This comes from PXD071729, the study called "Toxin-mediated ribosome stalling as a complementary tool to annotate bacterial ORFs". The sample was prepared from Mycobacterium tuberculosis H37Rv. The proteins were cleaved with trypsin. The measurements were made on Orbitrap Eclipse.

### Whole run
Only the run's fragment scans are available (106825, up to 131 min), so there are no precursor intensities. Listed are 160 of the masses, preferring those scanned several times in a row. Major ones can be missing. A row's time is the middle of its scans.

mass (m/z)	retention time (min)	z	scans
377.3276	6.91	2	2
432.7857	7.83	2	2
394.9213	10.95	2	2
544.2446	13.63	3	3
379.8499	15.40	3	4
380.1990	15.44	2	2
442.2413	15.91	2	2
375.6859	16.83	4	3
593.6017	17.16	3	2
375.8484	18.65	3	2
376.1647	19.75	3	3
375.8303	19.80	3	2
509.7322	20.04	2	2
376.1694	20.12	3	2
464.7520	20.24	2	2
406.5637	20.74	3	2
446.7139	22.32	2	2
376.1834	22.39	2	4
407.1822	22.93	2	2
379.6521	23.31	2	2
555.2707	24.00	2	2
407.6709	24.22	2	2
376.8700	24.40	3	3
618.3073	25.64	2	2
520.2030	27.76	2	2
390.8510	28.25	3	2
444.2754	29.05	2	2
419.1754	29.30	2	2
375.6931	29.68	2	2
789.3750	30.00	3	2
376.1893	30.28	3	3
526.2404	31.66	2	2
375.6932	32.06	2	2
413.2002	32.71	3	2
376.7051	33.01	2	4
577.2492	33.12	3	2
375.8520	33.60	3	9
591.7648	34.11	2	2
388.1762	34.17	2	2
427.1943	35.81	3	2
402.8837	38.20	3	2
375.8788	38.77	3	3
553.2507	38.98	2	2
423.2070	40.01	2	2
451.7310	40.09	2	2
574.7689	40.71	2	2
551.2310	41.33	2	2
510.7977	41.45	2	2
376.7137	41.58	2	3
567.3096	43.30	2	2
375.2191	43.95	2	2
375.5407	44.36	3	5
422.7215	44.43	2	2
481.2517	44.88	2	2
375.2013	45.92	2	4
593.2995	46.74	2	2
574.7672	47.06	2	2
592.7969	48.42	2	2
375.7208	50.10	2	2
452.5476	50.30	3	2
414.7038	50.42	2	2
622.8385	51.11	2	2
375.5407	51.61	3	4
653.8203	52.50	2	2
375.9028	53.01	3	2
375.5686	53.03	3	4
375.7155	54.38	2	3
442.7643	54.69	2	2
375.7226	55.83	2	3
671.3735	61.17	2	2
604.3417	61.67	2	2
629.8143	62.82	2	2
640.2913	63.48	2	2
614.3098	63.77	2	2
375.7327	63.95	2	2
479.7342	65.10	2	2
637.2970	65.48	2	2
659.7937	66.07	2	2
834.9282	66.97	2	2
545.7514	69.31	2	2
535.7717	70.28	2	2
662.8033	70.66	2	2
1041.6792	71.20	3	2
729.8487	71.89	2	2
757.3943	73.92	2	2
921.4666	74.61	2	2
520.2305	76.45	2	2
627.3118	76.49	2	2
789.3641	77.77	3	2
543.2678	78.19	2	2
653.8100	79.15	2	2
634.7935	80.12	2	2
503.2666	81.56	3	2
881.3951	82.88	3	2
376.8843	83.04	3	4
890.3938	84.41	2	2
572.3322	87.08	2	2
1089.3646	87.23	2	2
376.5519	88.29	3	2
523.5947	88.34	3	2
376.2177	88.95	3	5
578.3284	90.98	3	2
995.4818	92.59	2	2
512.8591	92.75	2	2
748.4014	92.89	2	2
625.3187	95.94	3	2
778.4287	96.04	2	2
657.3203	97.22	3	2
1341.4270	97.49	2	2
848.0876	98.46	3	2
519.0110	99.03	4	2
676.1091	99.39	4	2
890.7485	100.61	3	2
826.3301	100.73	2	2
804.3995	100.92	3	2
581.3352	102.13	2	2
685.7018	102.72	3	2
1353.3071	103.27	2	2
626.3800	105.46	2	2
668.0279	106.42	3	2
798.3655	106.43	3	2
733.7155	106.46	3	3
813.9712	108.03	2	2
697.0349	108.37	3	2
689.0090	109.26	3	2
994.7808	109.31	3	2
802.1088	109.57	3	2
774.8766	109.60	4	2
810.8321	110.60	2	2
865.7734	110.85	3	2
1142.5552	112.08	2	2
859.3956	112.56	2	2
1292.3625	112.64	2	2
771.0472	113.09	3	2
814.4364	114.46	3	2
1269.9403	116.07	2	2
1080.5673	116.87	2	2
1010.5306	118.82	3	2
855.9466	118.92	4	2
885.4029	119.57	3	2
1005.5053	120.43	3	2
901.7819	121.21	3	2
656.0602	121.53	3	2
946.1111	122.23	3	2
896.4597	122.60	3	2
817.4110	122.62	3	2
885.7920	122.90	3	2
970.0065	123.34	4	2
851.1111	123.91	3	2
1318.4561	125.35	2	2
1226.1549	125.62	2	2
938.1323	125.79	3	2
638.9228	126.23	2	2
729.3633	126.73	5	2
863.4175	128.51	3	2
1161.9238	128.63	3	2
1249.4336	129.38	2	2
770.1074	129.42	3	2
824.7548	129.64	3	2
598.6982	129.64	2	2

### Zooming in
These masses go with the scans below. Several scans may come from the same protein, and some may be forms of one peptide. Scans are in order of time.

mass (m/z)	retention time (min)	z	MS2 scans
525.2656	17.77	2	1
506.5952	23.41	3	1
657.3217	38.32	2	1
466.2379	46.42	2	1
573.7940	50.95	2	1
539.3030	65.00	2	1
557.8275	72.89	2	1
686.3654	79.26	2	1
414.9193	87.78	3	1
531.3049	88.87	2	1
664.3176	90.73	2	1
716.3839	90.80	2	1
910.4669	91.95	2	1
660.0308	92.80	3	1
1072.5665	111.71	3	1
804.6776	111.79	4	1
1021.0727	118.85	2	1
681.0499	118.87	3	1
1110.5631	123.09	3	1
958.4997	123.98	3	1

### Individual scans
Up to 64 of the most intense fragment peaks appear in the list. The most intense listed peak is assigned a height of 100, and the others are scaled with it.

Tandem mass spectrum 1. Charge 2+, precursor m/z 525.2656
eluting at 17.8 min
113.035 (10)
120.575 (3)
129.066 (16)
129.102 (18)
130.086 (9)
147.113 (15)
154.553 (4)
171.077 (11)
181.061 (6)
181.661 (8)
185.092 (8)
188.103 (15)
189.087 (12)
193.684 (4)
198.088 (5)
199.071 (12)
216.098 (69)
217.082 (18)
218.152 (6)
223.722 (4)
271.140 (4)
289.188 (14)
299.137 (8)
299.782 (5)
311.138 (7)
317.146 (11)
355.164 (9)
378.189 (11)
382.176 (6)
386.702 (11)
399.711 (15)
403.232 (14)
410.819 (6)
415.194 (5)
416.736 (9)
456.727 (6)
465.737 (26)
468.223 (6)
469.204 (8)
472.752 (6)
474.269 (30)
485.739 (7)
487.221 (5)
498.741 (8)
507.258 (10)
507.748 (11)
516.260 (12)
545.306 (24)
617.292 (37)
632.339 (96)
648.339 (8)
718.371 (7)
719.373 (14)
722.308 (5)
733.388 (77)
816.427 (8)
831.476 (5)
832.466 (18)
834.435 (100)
Marked peaks: y1-18 = 129.102, y1-17 = 130.086, y1 = 147.113, internal TS-18 = 171.077, a2 = 188.103, internal TS = 189.087, b2-18 = 198.088, b2-17 = 199.071, b2 = 216.098, y2 = 218.152, y3 = 289.188, b3-18 = 299.137, b3 = 317.146, y4 = 403.232, y10-18^2 = 465.737, y5 = 474.269, b5-18 = 487.221, precursor-18^2 = 516.260, y6 = 545.306, y7 = 632.339, y8 = 733.388, y9-18 = 816.427, y9 = 834.435
Top candidate: TNTTSAANAAK
Confidence: 0.99
Protein: Probable acyl-CoA dehydrogenase FadE24 (fadE24, P95187)

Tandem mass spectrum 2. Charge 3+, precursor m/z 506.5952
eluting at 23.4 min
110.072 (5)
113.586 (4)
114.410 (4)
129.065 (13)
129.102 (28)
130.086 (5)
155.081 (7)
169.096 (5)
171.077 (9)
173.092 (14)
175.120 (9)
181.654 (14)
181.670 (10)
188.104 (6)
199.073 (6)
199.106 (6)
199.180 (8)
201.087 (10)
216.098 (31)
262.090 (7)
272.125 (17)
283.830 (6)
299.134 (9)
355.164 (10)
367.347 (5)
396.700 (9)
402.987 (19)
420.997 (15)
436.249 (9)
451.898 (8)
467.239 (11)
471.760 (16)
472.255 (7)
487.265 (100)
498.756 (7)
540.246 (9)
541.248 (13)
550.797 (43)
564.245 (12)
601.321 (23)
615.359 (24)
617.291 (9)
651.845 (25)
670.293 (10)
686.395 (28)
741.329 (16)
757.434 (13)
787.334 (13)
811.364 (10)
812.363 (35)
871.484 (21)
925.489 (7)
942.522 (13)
Relative to scan 1, the neutral mass is about 468.25 Da heavier. The peaks in common include that scan's b2. Moved by the same mass: that scan's y1 to 615.359 (y6 here), y2 to 686.395 (y7 here), y3 to 757.434 (y8 here), y4 to 871.484 (y9 here), y5 to 942.522 (y10 here).
Marked peaks: internal GA = 129.065, y1 = 175.120, a2 = 188.104, b2-17 = 199.073, b2 = 216.098, b3-18 = 299.134, y9^2 = 436.249, y10^2 = 471.760, y5 = 487.265, y12^2 = 550.797, y13^2 = 601.321, y6 = 615.359, y14^2 = 651.845, y7 = 686.395, y8 = 757.434, y9 = 871.484, y10-17 = 925.489, y10 = 942.522
Top candidate: TNTTSAANAAKPSGAR
Confidence: 0.99
Protein: Probable acyl-CoA dehydrogenase FadE24 (fadE24, P95187)

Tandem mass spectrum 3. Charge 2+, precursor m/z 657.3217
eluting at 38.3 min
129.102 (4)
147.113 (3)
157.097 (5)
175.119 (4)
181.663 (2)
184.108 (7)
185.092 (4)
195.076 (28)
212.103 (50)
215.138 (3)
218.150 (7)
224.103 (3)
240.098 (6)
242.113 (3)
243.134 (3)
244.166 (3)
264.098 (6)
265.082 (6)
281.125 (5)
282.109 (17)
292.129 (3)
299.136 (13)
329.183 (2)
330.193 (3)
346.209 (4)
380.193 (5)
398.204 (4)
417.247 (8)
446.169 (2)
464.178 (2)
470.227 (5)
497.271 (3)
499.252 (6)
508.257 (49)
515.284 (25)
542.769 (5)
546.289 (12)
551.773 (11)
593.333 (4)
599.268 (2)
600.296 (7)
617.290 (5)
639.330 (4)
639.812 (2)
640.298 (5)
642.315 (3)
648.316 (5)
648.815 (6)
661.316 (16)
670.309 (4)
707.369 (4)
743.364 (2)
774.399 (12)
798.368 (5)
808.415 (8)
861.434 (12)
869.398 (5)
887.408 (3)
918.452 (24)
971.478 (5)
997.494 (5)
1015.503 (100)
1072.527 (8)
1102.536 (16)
Marked peaks: y1-18 = 129.102, y1 = 147.113, internal PS-28 = 157.097, a2 = 184.108, internal PS = 185.092, b2-17 = 195.076, b2 = 212.103, y2 = 218.150, internal SPG-18 = 224.103, internal SPG = 242.113, b3-18 = 281.125, b3-17 = 282.109, b3 = 299.136, y3-17 = 329.183, y3 = 346.209, y4 = 417.247, internal PGSLD = 470.227, y10-18^2 = 499.252, y10^2 = 508.257, y11-18^2 = 542.769, y5 = 546.289, y11^2 = 551.773, internal PGSLDE = 599.268, y12^2 = 600.296, precursor-18^2 = 648.316, precursor-18^2 iso1 = 648.815, y6 = 661.316, y7 = 774.399, y8 = 861.434, y9 = 918.452, y10-18 = 997.494, y10 = 1015.503, y11 = 1102.536
Top candidate: NPSPGSLDEAQAK
Confidence: 0.99
Protein: Uncharacterized HIT-like protein Rv0759c (Rv0759c, P9WML3)
Probable second peptide in the scan: IETYTTTTTGAR, 2+, precursor 657.83. Ions: y1 = 175.119, b2 = 243.134, y7 = 707.369, y8 = 808.415, y9 = 971.478, y10 = 1072.527

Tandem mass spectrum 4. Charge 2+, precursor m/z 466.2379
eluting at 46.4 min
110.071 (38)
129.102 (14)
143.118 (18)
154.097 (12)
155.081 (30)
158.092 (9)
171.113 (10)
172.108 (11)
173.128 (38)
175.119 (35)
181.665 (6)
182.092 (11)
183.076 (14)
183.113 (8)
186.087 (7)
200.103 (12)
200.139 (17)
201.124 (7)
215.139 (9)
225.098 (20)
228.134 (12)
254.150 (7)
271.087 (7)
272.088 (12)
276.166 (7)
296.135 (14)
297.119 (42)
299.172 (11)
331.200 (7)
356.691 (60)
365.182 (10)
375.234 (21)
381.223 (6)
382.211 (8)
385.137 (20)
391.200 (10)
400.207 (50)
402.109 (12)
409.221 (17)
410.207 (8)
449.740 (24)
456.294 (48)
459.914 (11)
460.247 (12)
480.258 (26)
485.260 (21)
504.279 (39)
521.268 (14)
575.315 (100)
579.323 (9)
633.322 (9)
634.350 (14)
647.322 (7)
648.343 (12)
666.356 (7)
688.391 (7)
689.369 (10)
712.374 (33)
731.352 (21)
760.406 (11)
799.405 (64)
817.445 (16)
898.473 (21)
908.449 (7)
Marked peaks: y1-17 = 158.092, a2 = 173.128, y1 = 175.119, b2-18 = 183.113, b2 = 201.124, y4 = 456.294, y6 = 731.352
Top candidate: SIC[+57.0215]DPALR
Confidence: 0.90
Protein: Putative ATP-binding protein Rv3427c in insertion sequence (Rv3427c, Q50701)
Probable second peptide in the scan: QANLAVSHAESIR, 3+, precursor 465.92. Ions: b2 = 200.103, y3 = 375.234, y4 = 504.279, y5 = 575.315, y6 = 712.374, y7 = 799.405, y8 = 898.473

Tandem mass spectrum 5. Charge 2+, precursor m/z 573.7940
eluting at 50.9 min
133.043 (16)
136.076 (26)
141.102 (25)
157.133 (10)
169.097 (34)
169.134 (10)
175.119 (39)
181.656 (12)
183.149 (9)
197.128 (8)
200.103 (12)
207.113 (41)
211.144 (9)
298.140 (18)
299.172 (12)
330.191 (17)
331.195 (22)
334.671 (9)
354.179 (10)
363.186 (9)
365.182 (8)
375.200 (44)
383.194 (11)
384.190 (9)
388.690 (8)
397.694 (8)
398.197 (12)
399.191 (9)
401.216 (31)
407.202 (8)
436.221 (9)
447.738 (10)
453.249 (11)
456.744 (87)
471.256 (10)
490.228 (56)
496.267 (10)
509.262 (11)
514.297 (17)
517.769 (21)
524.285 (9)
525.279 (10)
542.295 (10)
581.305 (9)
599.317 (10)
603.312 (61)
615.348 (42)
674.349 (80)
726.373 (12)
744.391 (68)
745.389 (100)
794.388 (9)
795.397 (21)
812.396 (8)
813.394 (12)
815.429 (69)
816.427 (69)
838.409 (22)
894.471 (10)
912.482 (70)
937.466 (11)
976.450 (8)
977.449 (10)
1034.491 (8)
Marked peaks: imm(Y) = 136.076, y1 = 175.119, a2 = 207.113, internal PAE = 298.140, y5-18^2 = 299.172, y3-17 = 384.190, internal PAET = 399.191, y3 = 401.216, y8-18^2 = 447.738, y8^2 = 456.744, y4 = 514.297, y5 = 615.348, y6 = 744.391, y7 = 815.429, y8-18 = 894.471, y8 = 912.482
Top candidate: AYPAETLPER
Confidence: 0.99
Protein: ECF RNA polymerase sigma factor SigD (sigD, P9WGG9)
Probable second peptide in the scan: QAVTAAGSGC[+57.0215]AAAIDAER, 3+, precursor 573.61. Ions: b2 = 200.103, y3 = 375.200, b5 = 471.256, y4 = 490.228, b6 = 542.295, b7 = 599.317, y5 = 603.312, y6 = 674.349, y7 = 745.389, y8 = 816.427, y9 = 976.450

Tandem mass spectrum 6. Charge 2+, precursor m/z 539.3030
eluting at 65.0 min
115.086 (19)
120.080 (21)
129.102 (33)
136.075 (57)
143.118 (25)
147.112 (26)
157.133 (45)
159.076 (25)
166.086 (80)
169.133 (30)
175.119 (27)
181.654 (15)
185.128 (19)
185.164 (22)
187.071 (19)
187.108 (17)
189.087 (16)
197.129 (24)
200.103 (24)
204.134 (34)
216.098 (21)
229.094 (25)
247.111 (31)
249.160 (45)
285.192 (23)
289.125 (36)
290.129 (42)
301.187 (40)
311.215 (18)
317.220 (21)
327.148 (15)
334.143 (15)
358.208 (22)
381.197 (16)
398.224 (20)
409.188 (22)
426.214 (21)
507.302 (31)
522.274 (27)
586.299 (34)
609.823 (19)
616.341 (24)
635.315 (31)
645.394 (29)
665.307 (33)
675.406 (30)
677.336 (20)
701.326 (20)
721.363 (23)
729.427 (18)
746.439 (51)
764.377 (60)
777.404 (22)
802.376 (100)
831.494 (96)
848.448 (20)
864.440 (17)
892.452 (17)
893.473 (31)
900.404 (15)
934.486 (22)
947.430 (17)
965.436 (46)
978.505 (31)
Marked peaks: y1-18 = 129.102, y1 = 147.112, y2-17 = 187.108, y2 = 204.134, b2 = 247.111, y3 = 317.220, b3 = 334.143, precursor-64^2 = 507.302, y6 = 645.394, y8 = 831.494
Top candidate: VM[+15.9949]SVSQLIGK
Confidence: 0.90
Protein: Uncharacterized HIT-like protein Rv0759c (Rv0759c, P9WML3)
Probable second peptide in the scan: AAGIVC[+57.0215]FGPGK, 2+, precursor 538.78. Ions: b3 = 200.103, y3 = 301.187, y4 = 358.208, y6 = 665.307, y7 = 764.377, y9 = 934.486

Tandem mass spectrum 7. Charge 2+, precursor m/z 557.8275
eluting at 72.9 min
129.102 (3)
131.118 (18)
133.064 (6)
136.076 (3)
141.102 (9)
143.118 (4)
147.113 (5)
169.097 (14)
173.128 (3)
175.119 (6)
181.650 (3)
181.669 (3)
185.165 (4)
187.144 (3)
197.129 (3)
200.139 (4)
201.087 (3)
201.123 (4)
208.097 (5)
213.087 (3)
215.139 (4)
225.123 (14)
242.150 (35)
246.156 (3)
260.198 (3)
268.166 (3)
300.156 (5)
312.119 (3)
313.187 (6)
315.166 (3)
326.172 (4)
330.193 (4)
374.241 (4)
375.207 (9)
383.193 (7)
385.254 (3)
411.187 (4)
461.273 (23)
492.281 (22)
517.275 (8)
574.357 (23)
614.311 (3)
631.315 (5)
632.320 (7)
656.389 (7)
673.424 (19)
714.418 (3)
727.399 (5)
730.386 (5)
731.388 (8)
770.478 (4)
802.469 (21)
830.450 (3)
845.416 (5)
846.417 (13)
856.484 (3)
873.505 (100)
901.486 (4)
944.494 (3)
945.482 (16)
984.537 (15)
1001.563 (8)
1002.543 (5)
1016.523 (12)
Marked peaks: y1-18 = 129.102, y1 = 147.113, internal LS-28 = 173.128, internal AE = 201.087, internal LS = 201.123, b2-17 = 225.123, b2 = 242.150, y2 = 260.198, internal AEV = 300.156, b3 = 313.187, internal LSN = 315.166, y3 = 374.241, y4 = 461.273, y9-18^2 = 492.281, y5 = 574.357, y6 = 673.424, y7 = 802.469, y8-17 = 856.484, y8 = 873.505, y9-17 = 984.537, y9 = 1001.563
Top candidate: IQAEVLSNLK
Confidence: 0.99
Protein: Conserved protein (Rv3718c, I6XI16)

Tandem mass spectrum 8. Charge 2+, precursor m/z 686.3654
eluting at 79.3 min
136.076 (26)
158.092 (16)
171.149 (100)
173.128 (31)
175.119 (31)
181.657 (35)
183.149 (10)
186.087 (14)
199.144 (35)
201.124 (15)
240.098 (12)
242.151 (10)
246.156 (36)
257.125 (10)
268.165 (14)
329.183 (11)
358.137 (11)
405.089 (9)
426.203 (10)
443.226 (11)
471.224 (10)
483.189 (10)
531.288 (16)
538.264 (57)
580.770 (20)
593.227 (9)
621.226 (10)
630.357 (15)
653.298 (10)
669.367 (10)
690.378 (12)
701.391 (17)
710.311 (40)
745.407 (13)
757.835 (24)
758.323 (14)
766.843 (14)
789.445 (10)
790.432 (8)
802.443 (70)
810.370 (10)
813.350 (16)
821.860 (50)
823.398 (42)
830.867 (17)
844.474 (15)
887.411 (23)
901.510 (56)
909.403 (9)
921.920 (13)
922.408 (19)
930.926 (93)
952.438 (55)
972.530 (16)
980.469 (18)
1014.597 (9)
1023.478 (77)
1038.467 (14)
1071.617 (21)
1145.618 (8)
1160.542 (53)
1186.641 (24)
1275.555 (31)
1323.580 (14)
Marked peaks: a2 = 158.092, y1 = 175.119, b2 = 186.087, b4 = 358.137, a5 = 443.226, b5 = 471.224, y4 = 531.288, y5 = 630.357, y6 = 701.391, y7 = 802.443, y8 = 901.510, y9 = 1014.597, y10 = 1071.617, y11 = 1186.641
Top candidate: NADGLVTAVVQER
Confidence: 0.99
Protein: Phosphoribosyl-AMP cyclohydrolase (hisI, P9WMM7)
Probable second peptide in the scan: VVSLQQEDHAELGDYEAR, 3+, precursor 687.00. Ions: b2 = 199.144, y2 = 246.156, y4 = 538.264, y6 = 710.311, y7 = 823.398, y8 = 952.438, y9 = 1023.478, y11 = 1275.555

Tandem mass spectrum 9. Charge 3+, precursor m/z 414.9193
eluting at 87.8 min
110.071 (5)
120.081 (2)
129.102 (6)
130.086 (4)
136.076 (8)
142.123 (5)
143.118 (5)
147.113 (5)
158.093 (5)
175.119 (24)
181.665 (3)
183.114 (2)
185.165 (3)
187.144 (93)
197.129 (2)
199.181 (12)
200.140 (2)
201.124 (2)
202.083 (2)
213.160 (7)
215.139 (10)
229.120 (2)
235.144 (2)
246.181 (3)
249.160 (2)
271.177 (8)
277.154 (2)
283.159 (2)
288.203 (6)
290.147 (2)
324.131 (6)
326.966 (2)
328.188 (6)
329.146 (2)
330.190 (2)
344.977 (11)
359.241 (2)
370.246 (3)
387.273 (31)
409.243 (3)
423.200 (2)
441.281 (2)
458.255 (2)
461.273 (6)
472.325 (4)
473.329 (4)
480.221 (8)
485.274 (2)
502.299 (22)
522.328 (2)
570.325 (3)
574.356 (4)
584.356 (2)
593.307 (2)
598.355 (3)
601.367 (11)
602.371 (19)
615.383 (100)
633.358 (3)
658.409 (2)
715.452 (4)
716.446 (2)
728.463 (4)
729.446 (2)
Relative to scan 7, this peptide measures about 128.10 Da heavier. The peaks in common include that scan's y1, y4 and y5. Moved by the same mass: scan 7's b2 to 370.246 (b3 here), b3 to 441.281 (b4 here).
Marked peaks: y1-18 = 129.102, y1-17 = 130.086, y1 = 147.113, b5-17^2 = 277.154, b3 = 370.246, precursor-17^3 = 409.243, b4 = 441.281, y4 = 461.273, b5 = 570.325, y5 = 574.356
Top candidate: KIQAEVLSNLK
Confidence: 0.90
Protein: Conserved protein (Rv3718c, I6XI16)
Probable second peptide in the scan: DAHVGIQLYVK, 3+, precursor 414.90. Ions: y2 = 246.181, b3 = 324.131, b4 = 423.200, b5 = 480.221, y4 = 522.328, b6 = 593.307

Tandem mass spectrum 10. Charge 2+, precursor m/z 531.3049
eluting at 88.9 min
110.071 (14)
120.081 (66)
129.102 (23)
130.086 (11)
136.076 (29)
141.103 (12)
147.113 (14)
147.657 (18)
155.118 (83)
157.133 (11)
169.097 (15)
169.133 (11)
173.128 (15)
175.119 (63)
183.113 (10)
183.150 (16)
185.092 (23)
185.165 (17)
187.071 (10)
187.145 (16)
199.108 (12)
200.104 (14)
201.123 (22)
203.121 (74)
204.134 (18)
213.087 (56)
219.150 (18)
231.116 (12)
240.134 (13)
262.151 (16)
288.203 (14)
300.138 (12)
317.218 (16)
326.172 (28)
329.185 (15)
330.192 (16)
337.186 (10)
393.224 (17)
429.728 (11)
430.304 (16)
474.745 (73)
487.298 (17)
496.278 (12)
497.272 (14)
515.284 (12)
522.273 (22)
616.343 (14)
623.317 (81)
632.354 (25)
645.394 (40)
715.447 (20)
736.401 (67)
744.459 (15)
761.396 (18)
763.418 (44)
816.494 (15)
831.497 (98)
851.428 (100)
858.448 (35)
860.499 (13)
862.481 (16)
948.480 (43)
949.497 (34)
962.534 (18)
Against scan 6, this peptide measures about 16.00 Da lighter. Recurring here: that scan's y1, y2, y3, y6 and y8. Shifted by that mass: that scan's b2 to 231.116.
Marked peaks: y1-18 = 129.102, y1-17 = 130.086, y1 = 147.113, a2 = 203.121, y2 = 204.134, b2 = 231.116, b3-18 = 300.138, y3 = 317.218, y4 = 430.304, y6 = 645.394, y7 = 744.459, y8 = 831.497, y9 = 962.534
Top candidate: VMSVSQLIGK
Confidence: 0.99
Protein: Uncharacterized HIT-like protein Rv0759c (Rv0759c, P9WML3)
Probable second peptide in the scan: LPDITEFAR, 2+, precursor 531.29. Ions: y1 = 175.119, b3 = 326.172, y3 = 393.224, y5 = 623.317, y6 = 736.401, y7 = 851.428, y8 = 948.480

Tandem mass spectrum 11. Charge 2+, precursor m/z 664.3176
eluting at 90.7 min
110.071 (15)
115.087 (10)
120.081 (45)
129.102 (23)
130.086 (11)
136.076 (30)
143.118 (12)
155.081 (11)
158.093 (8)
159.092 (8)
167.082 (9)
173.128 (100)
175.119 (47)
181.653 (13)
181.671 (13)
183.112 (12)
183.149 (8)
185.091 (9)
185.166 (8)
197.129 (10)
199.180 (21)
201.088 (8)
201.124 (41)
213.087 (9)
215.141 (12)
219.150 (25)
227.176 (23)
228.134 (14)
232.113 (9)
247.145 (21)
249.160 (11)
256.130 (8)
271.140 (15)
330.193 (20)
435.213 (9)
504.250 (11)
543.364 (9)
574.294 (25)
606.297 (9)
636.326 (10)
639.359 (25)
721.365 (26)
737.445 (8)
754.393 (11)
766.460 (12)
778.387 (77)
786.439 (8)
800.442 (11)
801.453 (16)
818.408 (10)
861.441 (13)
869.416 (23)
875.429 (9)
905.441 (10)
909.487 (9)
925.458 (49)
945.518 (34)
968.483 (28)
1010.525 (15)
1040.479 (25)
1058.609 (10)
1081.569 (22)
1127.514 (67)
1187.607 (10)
Marked peaks: imm(F) = 120.081, y1-17 = 158.093, a2 = 173.128, y1 = 175.119, b2-18 = 183.112, b2 = 201.124, y5 = 574.294, y6 = 721.365, y7 = 778.387, y8 = 925.458, y9 = 1040.479, y10 = 1127.514
Top candidate: SLSDFGFANVDR
Confidence: 0.99
Protein: Uncharacterized HIT-like protein Rv0759c (Rv0759c, P9WML3)

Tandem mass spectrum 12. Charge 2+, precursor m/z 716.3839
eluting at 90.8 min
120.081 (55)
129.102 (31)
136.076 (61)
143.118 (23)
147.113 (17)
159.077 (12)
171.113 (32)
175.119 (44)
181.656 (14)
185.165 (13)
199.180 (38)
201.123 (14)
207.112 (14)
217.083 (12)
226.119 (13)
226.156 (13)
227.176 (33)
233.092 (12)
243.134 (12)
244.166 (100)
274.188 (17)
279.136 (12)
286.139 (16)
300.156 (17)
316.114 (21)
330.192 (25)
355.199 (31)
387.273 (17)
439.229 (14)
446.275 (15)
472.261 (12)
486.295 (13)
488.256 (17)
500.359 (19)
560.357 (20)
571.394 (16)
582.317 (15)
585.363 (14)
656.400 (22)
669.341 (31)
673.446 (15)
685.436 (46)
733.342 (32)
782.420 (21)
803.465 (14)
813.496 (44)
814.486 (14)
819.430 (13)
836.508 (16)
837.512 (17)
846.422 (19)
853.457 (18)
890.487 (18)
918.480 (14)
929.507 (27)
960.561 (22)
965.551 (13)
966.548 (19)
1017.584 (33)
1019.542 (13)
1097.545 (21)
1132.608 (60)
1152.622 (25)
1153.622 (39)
Marked peaks: imm(F) = 120.081, a2 = 143.118, b2 = 171.113, y1 = 175.119, y2 = 274.188, b3 = 300.156, y3 = 387.273, y4 = 500.359, y5 = 571.394, y6 = 685.436, y7 = 813.496, y8 = 960.561, y9 = 1017.584, y10 = 1132.608
Top candidate: LGEDGFQNALIVR
Confidence: 0.75

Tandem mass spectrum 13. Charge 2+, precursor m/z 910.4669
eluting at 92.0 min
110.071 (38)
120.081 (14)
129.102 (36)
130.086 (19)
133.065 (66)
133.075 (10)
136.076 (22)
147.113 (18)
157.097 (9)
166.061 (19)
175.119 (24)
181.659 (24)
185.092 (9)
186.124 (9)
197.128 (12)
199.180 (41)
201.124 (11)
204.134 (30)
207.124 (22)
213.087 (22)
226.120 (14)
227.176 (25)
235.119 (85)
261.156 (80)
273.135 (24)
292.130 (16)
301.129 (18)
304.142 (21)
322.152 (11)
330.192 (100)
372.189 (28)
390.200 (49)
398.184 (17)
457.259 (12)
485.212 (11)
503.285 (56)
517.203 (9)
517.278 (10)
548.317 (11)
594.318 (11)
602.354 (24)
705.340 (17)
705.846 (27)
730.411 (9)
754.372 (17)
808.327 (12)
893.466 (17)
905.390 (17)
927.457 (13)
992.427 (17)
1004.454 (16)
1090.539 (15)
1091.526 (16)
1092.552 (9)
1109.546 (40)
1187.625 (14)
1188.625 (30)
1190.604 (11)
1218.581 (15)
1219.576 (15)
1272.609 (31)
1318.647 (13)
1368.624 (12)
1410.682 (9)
Marked peaks: imm(H) = 110.071, y1-18 = 129.102, y1-17 = 130.086, imm(Y) = 136.076, y1 = 147.113, internal SP-28 = 157.097, internal SP = 185.092, y2-18 = 186.124, a2 = 199.180, internal LS = 201.124, y2 = 204.134, internal PH-28 = 207.124, b2 = 227.176, internal PH = 235.119, y3 = 261.156, internal HY-28 = 273.135, internal YQ = 292.130, internal HY = 301.129, internal SPH-18 = 304.142, internal SPH = 322.152, y4-18 = 372.189, y4 = 390.200, internal PHY = 398.184, internal SPHY = 485.212, y5 = 503.285, internal HYSE = 517.203, b5 = 548.317, y6 = 602.354, y12^2 = 705.340, y12^2 iso1 = 705.846, y7 = 730.411, y8 = 893.466, b8 = 927.457, y10-18 = 1091.526, y10 = 1109.546, b10 = 1218.581, b10 iso1 = 1219.576, y11 = 1272.609
Top candidate: ILSPHYSEYQVLEGGK
Confidence: 0.99
Protein: Conserved protein (Rv3718c, I6XI16)

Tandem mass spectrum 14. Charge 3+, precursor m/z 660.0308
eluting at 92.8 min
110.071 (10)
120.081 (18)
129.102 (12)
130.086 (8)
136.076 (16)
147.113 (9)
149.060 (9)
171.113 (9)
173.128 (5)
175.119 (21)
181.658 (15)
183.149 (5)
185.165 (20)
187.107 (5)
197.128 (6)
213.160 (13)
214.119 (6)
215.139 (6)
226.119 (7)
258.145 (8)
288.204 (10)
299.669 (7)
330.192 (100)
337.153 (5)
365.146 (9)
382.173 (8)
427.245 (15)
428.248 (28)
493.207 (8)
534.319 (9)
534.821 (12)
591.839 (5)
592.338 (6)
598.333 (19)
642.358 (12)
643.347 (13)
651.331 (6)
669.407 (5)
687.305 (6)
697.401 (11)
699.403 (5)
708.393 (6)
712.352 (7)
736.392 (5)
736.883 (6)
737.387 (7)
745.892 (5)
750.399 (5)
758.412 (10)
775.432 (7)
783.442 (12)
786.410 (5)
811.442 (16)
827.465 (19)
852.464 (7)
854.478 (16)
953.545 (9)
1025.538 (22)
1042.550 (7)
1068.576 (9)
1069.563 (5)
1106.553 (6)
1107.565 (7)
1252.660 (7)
Marked peaks: imm(H) = 110.071, b2-17^2 = 120.081, y1-18 = 129.102, y1-17 = 130.086, y1 = 147.113, y2-18 = 258.145, b5^2 = 299.669, b5 = 598.333, a6 = 669.407, b6 = 697.401, y6-18 = 708.393, b14-18^2 = 736.883, b14-17^2 = 737.387, b14^2 = 745.892, y7 = 783.442, b15-18^2 = 786.410, b7 = 811.442, y8 = 854.478, y9 = 953.545, b9 = 1025.538, y10 = 1068.576, b10-17 = 1107.565, b12 = 1252.660
Top candidate: VRDVQVNVDVAGHTVIEK
Confidence: 0.99
Protein: Conserved protein (Rv3718c, I6XI16)

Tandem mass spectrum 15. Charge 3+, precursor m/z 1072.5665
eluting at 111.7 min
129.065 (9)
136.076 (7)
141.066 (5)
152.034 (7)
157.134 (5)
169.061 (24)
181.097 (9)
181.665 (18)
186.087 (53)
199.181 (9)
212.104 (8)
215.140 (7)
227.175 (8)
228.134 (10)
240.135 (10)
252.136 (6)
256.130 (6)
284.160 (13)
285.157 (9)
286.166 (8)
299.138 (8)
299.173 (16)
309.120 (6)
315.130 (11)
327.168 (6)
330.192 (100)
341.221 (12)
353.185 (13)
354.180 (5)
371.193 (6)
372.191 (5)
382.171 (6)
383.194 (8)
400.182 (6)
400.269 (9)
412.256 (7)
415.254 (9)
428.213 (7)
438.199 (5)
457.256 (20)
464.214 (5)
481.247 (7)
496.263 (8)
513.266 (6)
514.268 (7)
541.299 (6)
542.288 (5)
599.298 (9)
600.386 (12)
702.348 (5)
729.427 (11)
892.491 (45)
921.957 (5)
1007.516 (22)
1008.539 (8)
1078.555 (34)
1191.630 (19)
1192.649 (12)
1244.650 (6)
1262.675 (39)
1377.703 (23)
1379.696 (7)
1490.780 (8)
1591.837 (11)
Marked peaks: imm(Y) = 136.076, b2-17 = 169.061, b2 = 186.087, internal IL-28 = 199.181, internal TI = 215.140, internal IL = 227.175, internal QV = 228.134, b3 = 285.157, internal INA = 299.173, internal NAE = 315.130, internal LIN = 341.221, b4-18 = 354.180, internal PTAT = 371.193, b4 = 372.191, y3 = 400.269, internal LINA = 412.256, internal STIL = 415.254, internal INAE = 428.213, b6 = 514.268, y5 = 600.386, b8 = 702.348, y6 = 729.427, y7 = 892.491, y8 = 1007.516, y9 = 1078.555, y10 = 1191.630, y11-18 = 1244.650, y11 = 1262.675, y12 = 1377.703, y13 = 1490.780, y14 = 1591.837
Top candidate: GQVSAASTILINAEPTATLDALADYETVRPK
Confidence: 0.99
Protein: Conserved protein (Rv3718c, I6XI16)

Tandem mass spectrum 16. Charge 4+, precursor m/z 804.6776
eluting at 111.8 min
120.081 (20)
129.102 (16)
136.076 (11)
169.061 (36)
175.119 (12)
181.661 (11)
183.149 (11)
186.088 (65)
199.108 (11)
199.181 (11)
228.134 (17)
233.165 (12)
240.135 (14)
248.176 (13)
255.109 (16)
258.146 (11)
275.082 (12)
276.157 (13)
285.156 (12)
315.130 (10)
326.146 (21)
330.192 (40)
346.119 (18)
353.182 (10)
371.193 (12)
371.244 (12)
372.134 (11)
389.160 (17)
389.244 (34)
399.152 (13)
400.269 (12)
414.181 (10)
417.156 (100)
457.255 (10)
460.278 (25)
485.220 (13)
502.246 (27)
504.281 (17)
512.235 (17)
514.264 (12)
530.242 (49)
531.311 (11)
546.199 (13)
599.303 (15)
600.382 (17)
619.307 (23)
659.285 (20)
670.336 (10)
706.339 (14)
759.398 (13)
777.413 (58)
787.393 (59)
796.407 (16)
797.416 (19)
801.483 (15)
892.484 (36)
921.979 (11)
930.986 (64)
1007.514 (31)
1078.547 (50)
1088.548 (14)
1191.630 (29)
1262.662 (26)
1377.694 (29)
The same neutral mass as scan 15, at another charge and at about the same time. Shared peaks include that scan's y3, y5, y7, y8, y9, y10, y11 and y12.
Marked peaks: y1-18 = 129.102, imm(Y) = 136.076, b2-17 = 169.061, b2 = 186.088, internal VSA-18 = 240.135, internal VSA = 258.146, b3 = 285.156, internal NAE = 315.130, internal PTAT = 371.193, y3 = 400.269, b6 = 514.264, internal PTATLD = 599.303, y5 = 600.382, y14^2 = 796.407, b9-18 = 797.416, y7 = 892.484, y17-18^2 = 921.979, y17^2 = 930.986, y8 = 1007.514, y9 = 1078.547, y10 = 1191.630, y11 = 1262.662, y12 = 1377.694
Top candidate: GQVSAASTILINAEPTATLDALADYETVRPK
Confidence: 0.90
Protein: Conserved protein (Rv3718c, I6XI16)

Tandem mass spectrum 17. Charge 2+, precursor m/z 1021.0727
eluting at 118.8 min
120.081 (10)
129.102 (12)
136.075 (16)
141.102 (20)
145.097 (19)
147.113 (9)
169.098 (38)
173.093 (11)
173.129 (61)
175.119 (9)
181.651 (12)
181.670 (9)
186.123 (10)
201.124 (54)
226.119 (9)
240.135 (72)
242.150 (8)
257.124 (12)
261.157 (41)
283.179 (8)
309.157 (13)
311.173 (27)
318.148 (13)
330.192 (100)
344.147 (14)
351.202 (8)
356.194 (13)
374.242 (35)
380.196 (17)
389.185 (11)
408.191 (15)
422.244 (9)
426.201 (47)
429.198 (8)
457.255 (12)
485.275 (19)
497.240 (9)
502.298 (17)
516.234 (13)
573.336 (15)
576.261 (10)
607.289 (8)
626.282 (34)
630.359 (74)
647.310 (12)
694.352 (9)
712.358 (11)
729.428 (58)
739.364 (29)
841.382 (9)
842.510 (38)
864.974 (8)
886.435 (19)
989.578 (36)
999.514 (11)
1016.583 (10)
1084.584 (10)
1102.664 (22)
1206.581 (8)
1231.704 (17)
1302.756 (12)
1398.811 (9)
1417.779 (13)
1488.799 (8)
Marked peaks: imm(F) = 120.081, y1-18 = 129.102, internal PA-28 = 141.102, y1 = 147.113, internal PA = 169.098, a2 = 173.129, y2-18 = 186.123, b2 = 201.124, internal PAA = 240.135, internal QL = 242.150, internal GAQ = 257.124, y3 = 261.157, internal PAAA = 311.173, internal VGAQ = 356.194, y4 = 374.242, internal PAAAD = 426.201, internal DAEL = 429.198, y5-17 = 485.275, internal PAAADA = 497.240, y5 = 502.298, y6 = 573.336, y7 = 630.359, y8 = 729.428, y9 = 842.510, y10 = 989.578, y11 = 1102.664, y12 = 1231.704, y13 = 1302.756, y14 = 1417.779, y15 = 1488.799
Top candidate: SLIPAAADAELFIVGAQLGGK
Confidence: 0.99
Protein: Probable acyl-CoA dehydrogenase FadE24 (fadE24, P95187)

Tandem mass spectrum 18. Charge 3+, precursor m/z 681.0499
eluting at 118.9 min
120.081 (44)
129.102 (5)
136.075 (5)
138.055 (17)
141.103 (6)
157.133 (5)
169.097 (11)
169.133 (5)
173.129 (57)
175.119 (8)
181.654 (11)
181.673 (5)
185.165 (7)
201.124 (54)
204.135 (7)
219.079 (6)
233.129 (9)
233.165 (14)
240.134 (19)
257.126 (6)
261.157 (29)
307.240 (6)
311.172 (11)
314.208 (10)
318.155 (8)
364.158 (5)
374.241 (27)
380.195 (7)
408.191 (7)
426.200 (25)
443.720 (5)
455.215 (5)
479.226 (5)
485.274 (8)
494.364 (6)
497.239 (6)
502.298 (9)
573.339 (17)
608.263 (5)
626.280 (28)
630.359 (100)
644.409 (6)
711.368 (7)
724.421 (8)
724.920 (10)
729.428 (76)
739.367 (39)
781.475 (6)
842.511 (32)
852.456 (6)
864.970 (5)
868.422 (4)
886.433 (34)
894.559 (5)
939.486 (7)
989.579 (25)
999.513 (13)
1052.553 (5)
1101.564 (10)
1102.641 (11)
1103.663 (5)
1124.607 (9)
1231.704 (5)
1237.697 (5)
Same neutral mass as scan 17, in a different charge state and at about the same time. Shared peaks include scan 17's y4, y5, y6, y7, y8, y9, y10 and y12.
Marked peaks: imm(F) = 120.081, y1-18 = 129.102, internal PA-28 = 141.103, internal PA = 169.097, a2 = 173.129, b2 = 201.124, y2 = 204.135, internal PAA = 240.134, internal GAQ = 257.126, y3 = 261.157, internal PAAA = 311.172, b3 = 314.208, y4 = 374.241, internal PAAAD = 426.200, y5-17 = 485.274, internal PAAADA = 497.239, y5 = 502.298, y6 = 573.339, y7 = 630.359, y8 = 729.428, y9 = 842.511, b10 = 939.486, y10 = 989.579, b11 = 1052.553, y12 = 1231.704
Top candidate: SLIPAAADAELFIVGAQLGGK
Confidence: 0.99
Protein: Probable acyl-CoA dehydrogenase FadE24 (fadE24, P95187)

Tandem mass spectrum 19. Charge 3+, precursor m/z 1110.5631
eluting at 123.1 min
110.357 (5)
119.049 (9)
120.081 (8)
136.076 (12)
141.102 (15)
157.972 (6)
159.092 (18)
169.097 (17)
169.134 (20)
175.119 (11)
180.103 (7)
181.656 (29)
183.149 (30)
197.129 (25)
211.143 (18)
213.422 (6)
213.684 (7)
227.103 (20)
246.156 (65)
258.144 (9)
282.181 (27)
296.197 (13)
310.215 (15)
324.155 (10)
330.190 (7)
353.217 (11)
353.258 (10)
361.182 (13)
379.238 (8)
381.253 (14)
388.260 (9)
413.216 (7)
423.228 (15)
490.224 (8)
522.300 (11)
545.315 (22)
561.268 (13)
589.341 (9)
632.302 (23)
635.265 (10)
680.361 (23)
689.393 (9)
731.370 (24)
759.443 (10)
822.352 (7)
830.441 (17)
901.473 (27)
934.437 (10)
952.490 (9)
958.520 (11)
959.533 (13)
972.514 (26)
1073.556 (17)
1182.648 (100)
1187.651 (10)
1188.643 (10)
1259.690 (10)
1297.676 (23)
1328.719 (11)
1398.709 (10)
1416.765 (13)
Marked peaks: imm(Y) = 136.076, imm(W) = 159.092, internal PV-28 = 169.134, y1 = 175.119, internal LP-28 = 183.149, internal PV = 197.129, internal LP = 211.143, internal PE = 227.103, y2 = 246.156, internal VTG = 258.144, internal PLA = 282.181, internal PVV = 296.197, internal PEP = 324.155, internal PLAA = 353.217, y3 = 361.182, y4 = 490.224, y5 = 561.268, y6 = 632.302, b6-18 = 635.265, y7 = 731.370, y8 = 830.441, y9 = 901.473, b8-18 = 934.437, y10 = 972.514, y12 = 1182.648, y13 = 1297.676, y14 = 1398.709
Top candidate: ETYTGTWLPEPVVTGLDATDPLAAVVAAEDAR at M+1
Confidence: 0.90
Protein: ECF RNA polymerase sigma factor SigJ (sigJ, L0TCG5)

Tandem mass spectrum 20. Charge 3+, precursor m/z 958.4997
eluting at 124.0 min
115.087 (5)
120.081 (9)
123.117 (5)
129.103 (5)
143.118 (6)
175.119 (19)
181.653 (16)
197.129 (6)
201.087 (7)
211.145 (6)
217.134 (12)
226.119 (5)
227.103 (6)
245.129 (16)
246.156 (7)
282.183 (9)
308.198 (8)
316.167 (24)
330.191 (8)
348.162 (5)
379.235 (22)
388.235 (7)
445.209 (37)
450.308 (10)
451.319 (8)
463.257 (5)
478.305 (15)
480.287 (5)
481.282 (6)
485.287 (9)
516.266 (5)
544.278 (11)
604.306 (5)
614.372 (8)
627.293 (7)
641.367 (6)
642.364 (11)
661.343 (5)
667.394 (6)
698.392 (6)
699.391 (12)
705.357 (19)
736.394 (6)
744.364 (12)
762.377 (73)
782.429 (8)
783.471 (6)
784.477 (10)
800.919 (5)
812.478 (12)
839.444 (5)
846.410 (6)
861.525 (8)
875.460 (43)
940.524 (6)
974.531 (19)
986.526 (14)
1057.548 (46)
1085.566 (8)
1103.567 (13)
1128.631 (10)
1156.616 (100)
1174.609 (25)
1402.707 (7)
Marked peaks: imm(F) = 120.081, a2 = 143.118, y1 = 175.119, internal VP = 197.129, internal AE = 201.087, internal PF-28 = 217.134, internal PF = 245.129, y2 = 246.156, internal PFA = 316.167, y4 = 388.235, internal PFAE = 445.209, internal PFAEV = 544.278, y6 = 604.306, b6 = 667.394, y7 = 705.357, b14^2 = 736.394, y8-18 = 744.364, y8 = 762.377, b7 = 782.429, b15^2 = 800.919, b8 = 839.444, y9 = 875.460, y10 = 974.531, b10 = 1057.548, y11-18 = 1085.566, y11 = 1103.567, b11 = 1156.616, y12 = 1174.609, y14 = 1402.707
Top candidate: VAFVLHDGFAVPFAEVAEVLGTSEAAAR
Confidence: 0.99
Protein: ECF RNA polymerase sigma factor SigJ (sigJ, L0TCG5)

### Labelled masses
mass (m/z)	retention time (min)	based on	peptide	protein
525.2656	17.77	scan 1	TNTTSAANAAK	fadE24
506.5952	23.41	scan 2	TNTTSAANAAKPSGAR	fadE24
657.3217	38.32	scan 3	NPSPGSLDEAQAK	Rv0759c
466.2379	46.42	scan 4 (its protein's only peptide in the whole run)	SIC[+57.0215]DPALR	Rv3427c (rests on one peptide)
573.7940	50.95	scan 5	AYPAETLPER	sigD
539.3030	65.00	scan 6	VM[+15.9949]SVSQLIGK	Rv0759c
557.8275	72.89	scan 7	IQAEVLSNLK	Conserved protein (I6XI16)
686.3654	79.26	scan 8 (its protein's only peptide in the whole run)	NADGLVTAVVQER	hisI (rests on one peptide)
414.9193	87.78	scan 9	KIQAEVLSNLK	Conserved protein (I6XI16)
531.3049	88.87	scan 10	VMSVSQLIGK	Rv0759c
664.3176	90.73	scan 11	SLSDFGFANVDR	Rv0759c
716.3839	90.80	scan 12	LGEDGFQNALIVR (uncertain)	-
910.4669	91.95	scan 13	ILSPHYSEYQVLEGGK	Conserved protein (I6XI16)
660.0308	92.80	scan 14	VRDVQVNVDVAGHTVIEK	Conserved protein (I6XI16)
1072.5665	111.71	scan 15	GQVSAASTILINAEPTATLDALADYETVRPK	Conserved protein (I6XI16)
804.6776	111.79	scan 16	GQVSAASTILINAEPTATLDALADYETVRPK	Conserved protein (I6XI16)
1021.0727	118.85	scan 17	SLIPAAADAELFIVGAQLGGK	fadE24
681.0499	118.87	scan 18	SLIPAAADAELFIVGAQLGGK	fadE24
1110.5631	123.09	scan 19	ETYTGTWLPEPVVTGLDATDPLAAVVAAEDAR at M+1	sigJ
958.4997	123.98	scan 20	VAFVLHDGFAVPFAEVAEVLGTSEAAAR	sigJ

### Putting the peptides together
- Scans 1, 2, 17 and 18: 3 peptides of Probable acyl-CoA dehydrogenase FadE24 (fadE24, P95187). These scans cover residues 2-17 and 261-281 of its 468 residues.
- Scans 3, 6, 10 and 11: 3 peptides of Uncharacterized HIT-like protein Rv0759c (Rv0759c, P9WML3). These scans cover residues 59-68 and 100-124 of its 133 residues.
- Scans 7, 9, 13, 14, 15 and 16: 5 peptides of Conserved protein (Rv3718c, I6XI16). These scans cover residues 2-48, 65-82 and 130-140 of its 147 residues.
- Scans 19 and 20: 2 peptides of ECF RNA polymerase sigma factor SigJ (sigJ, L0TCG5). These scans cover residues 72-103 and 119-146 of its 312 residues.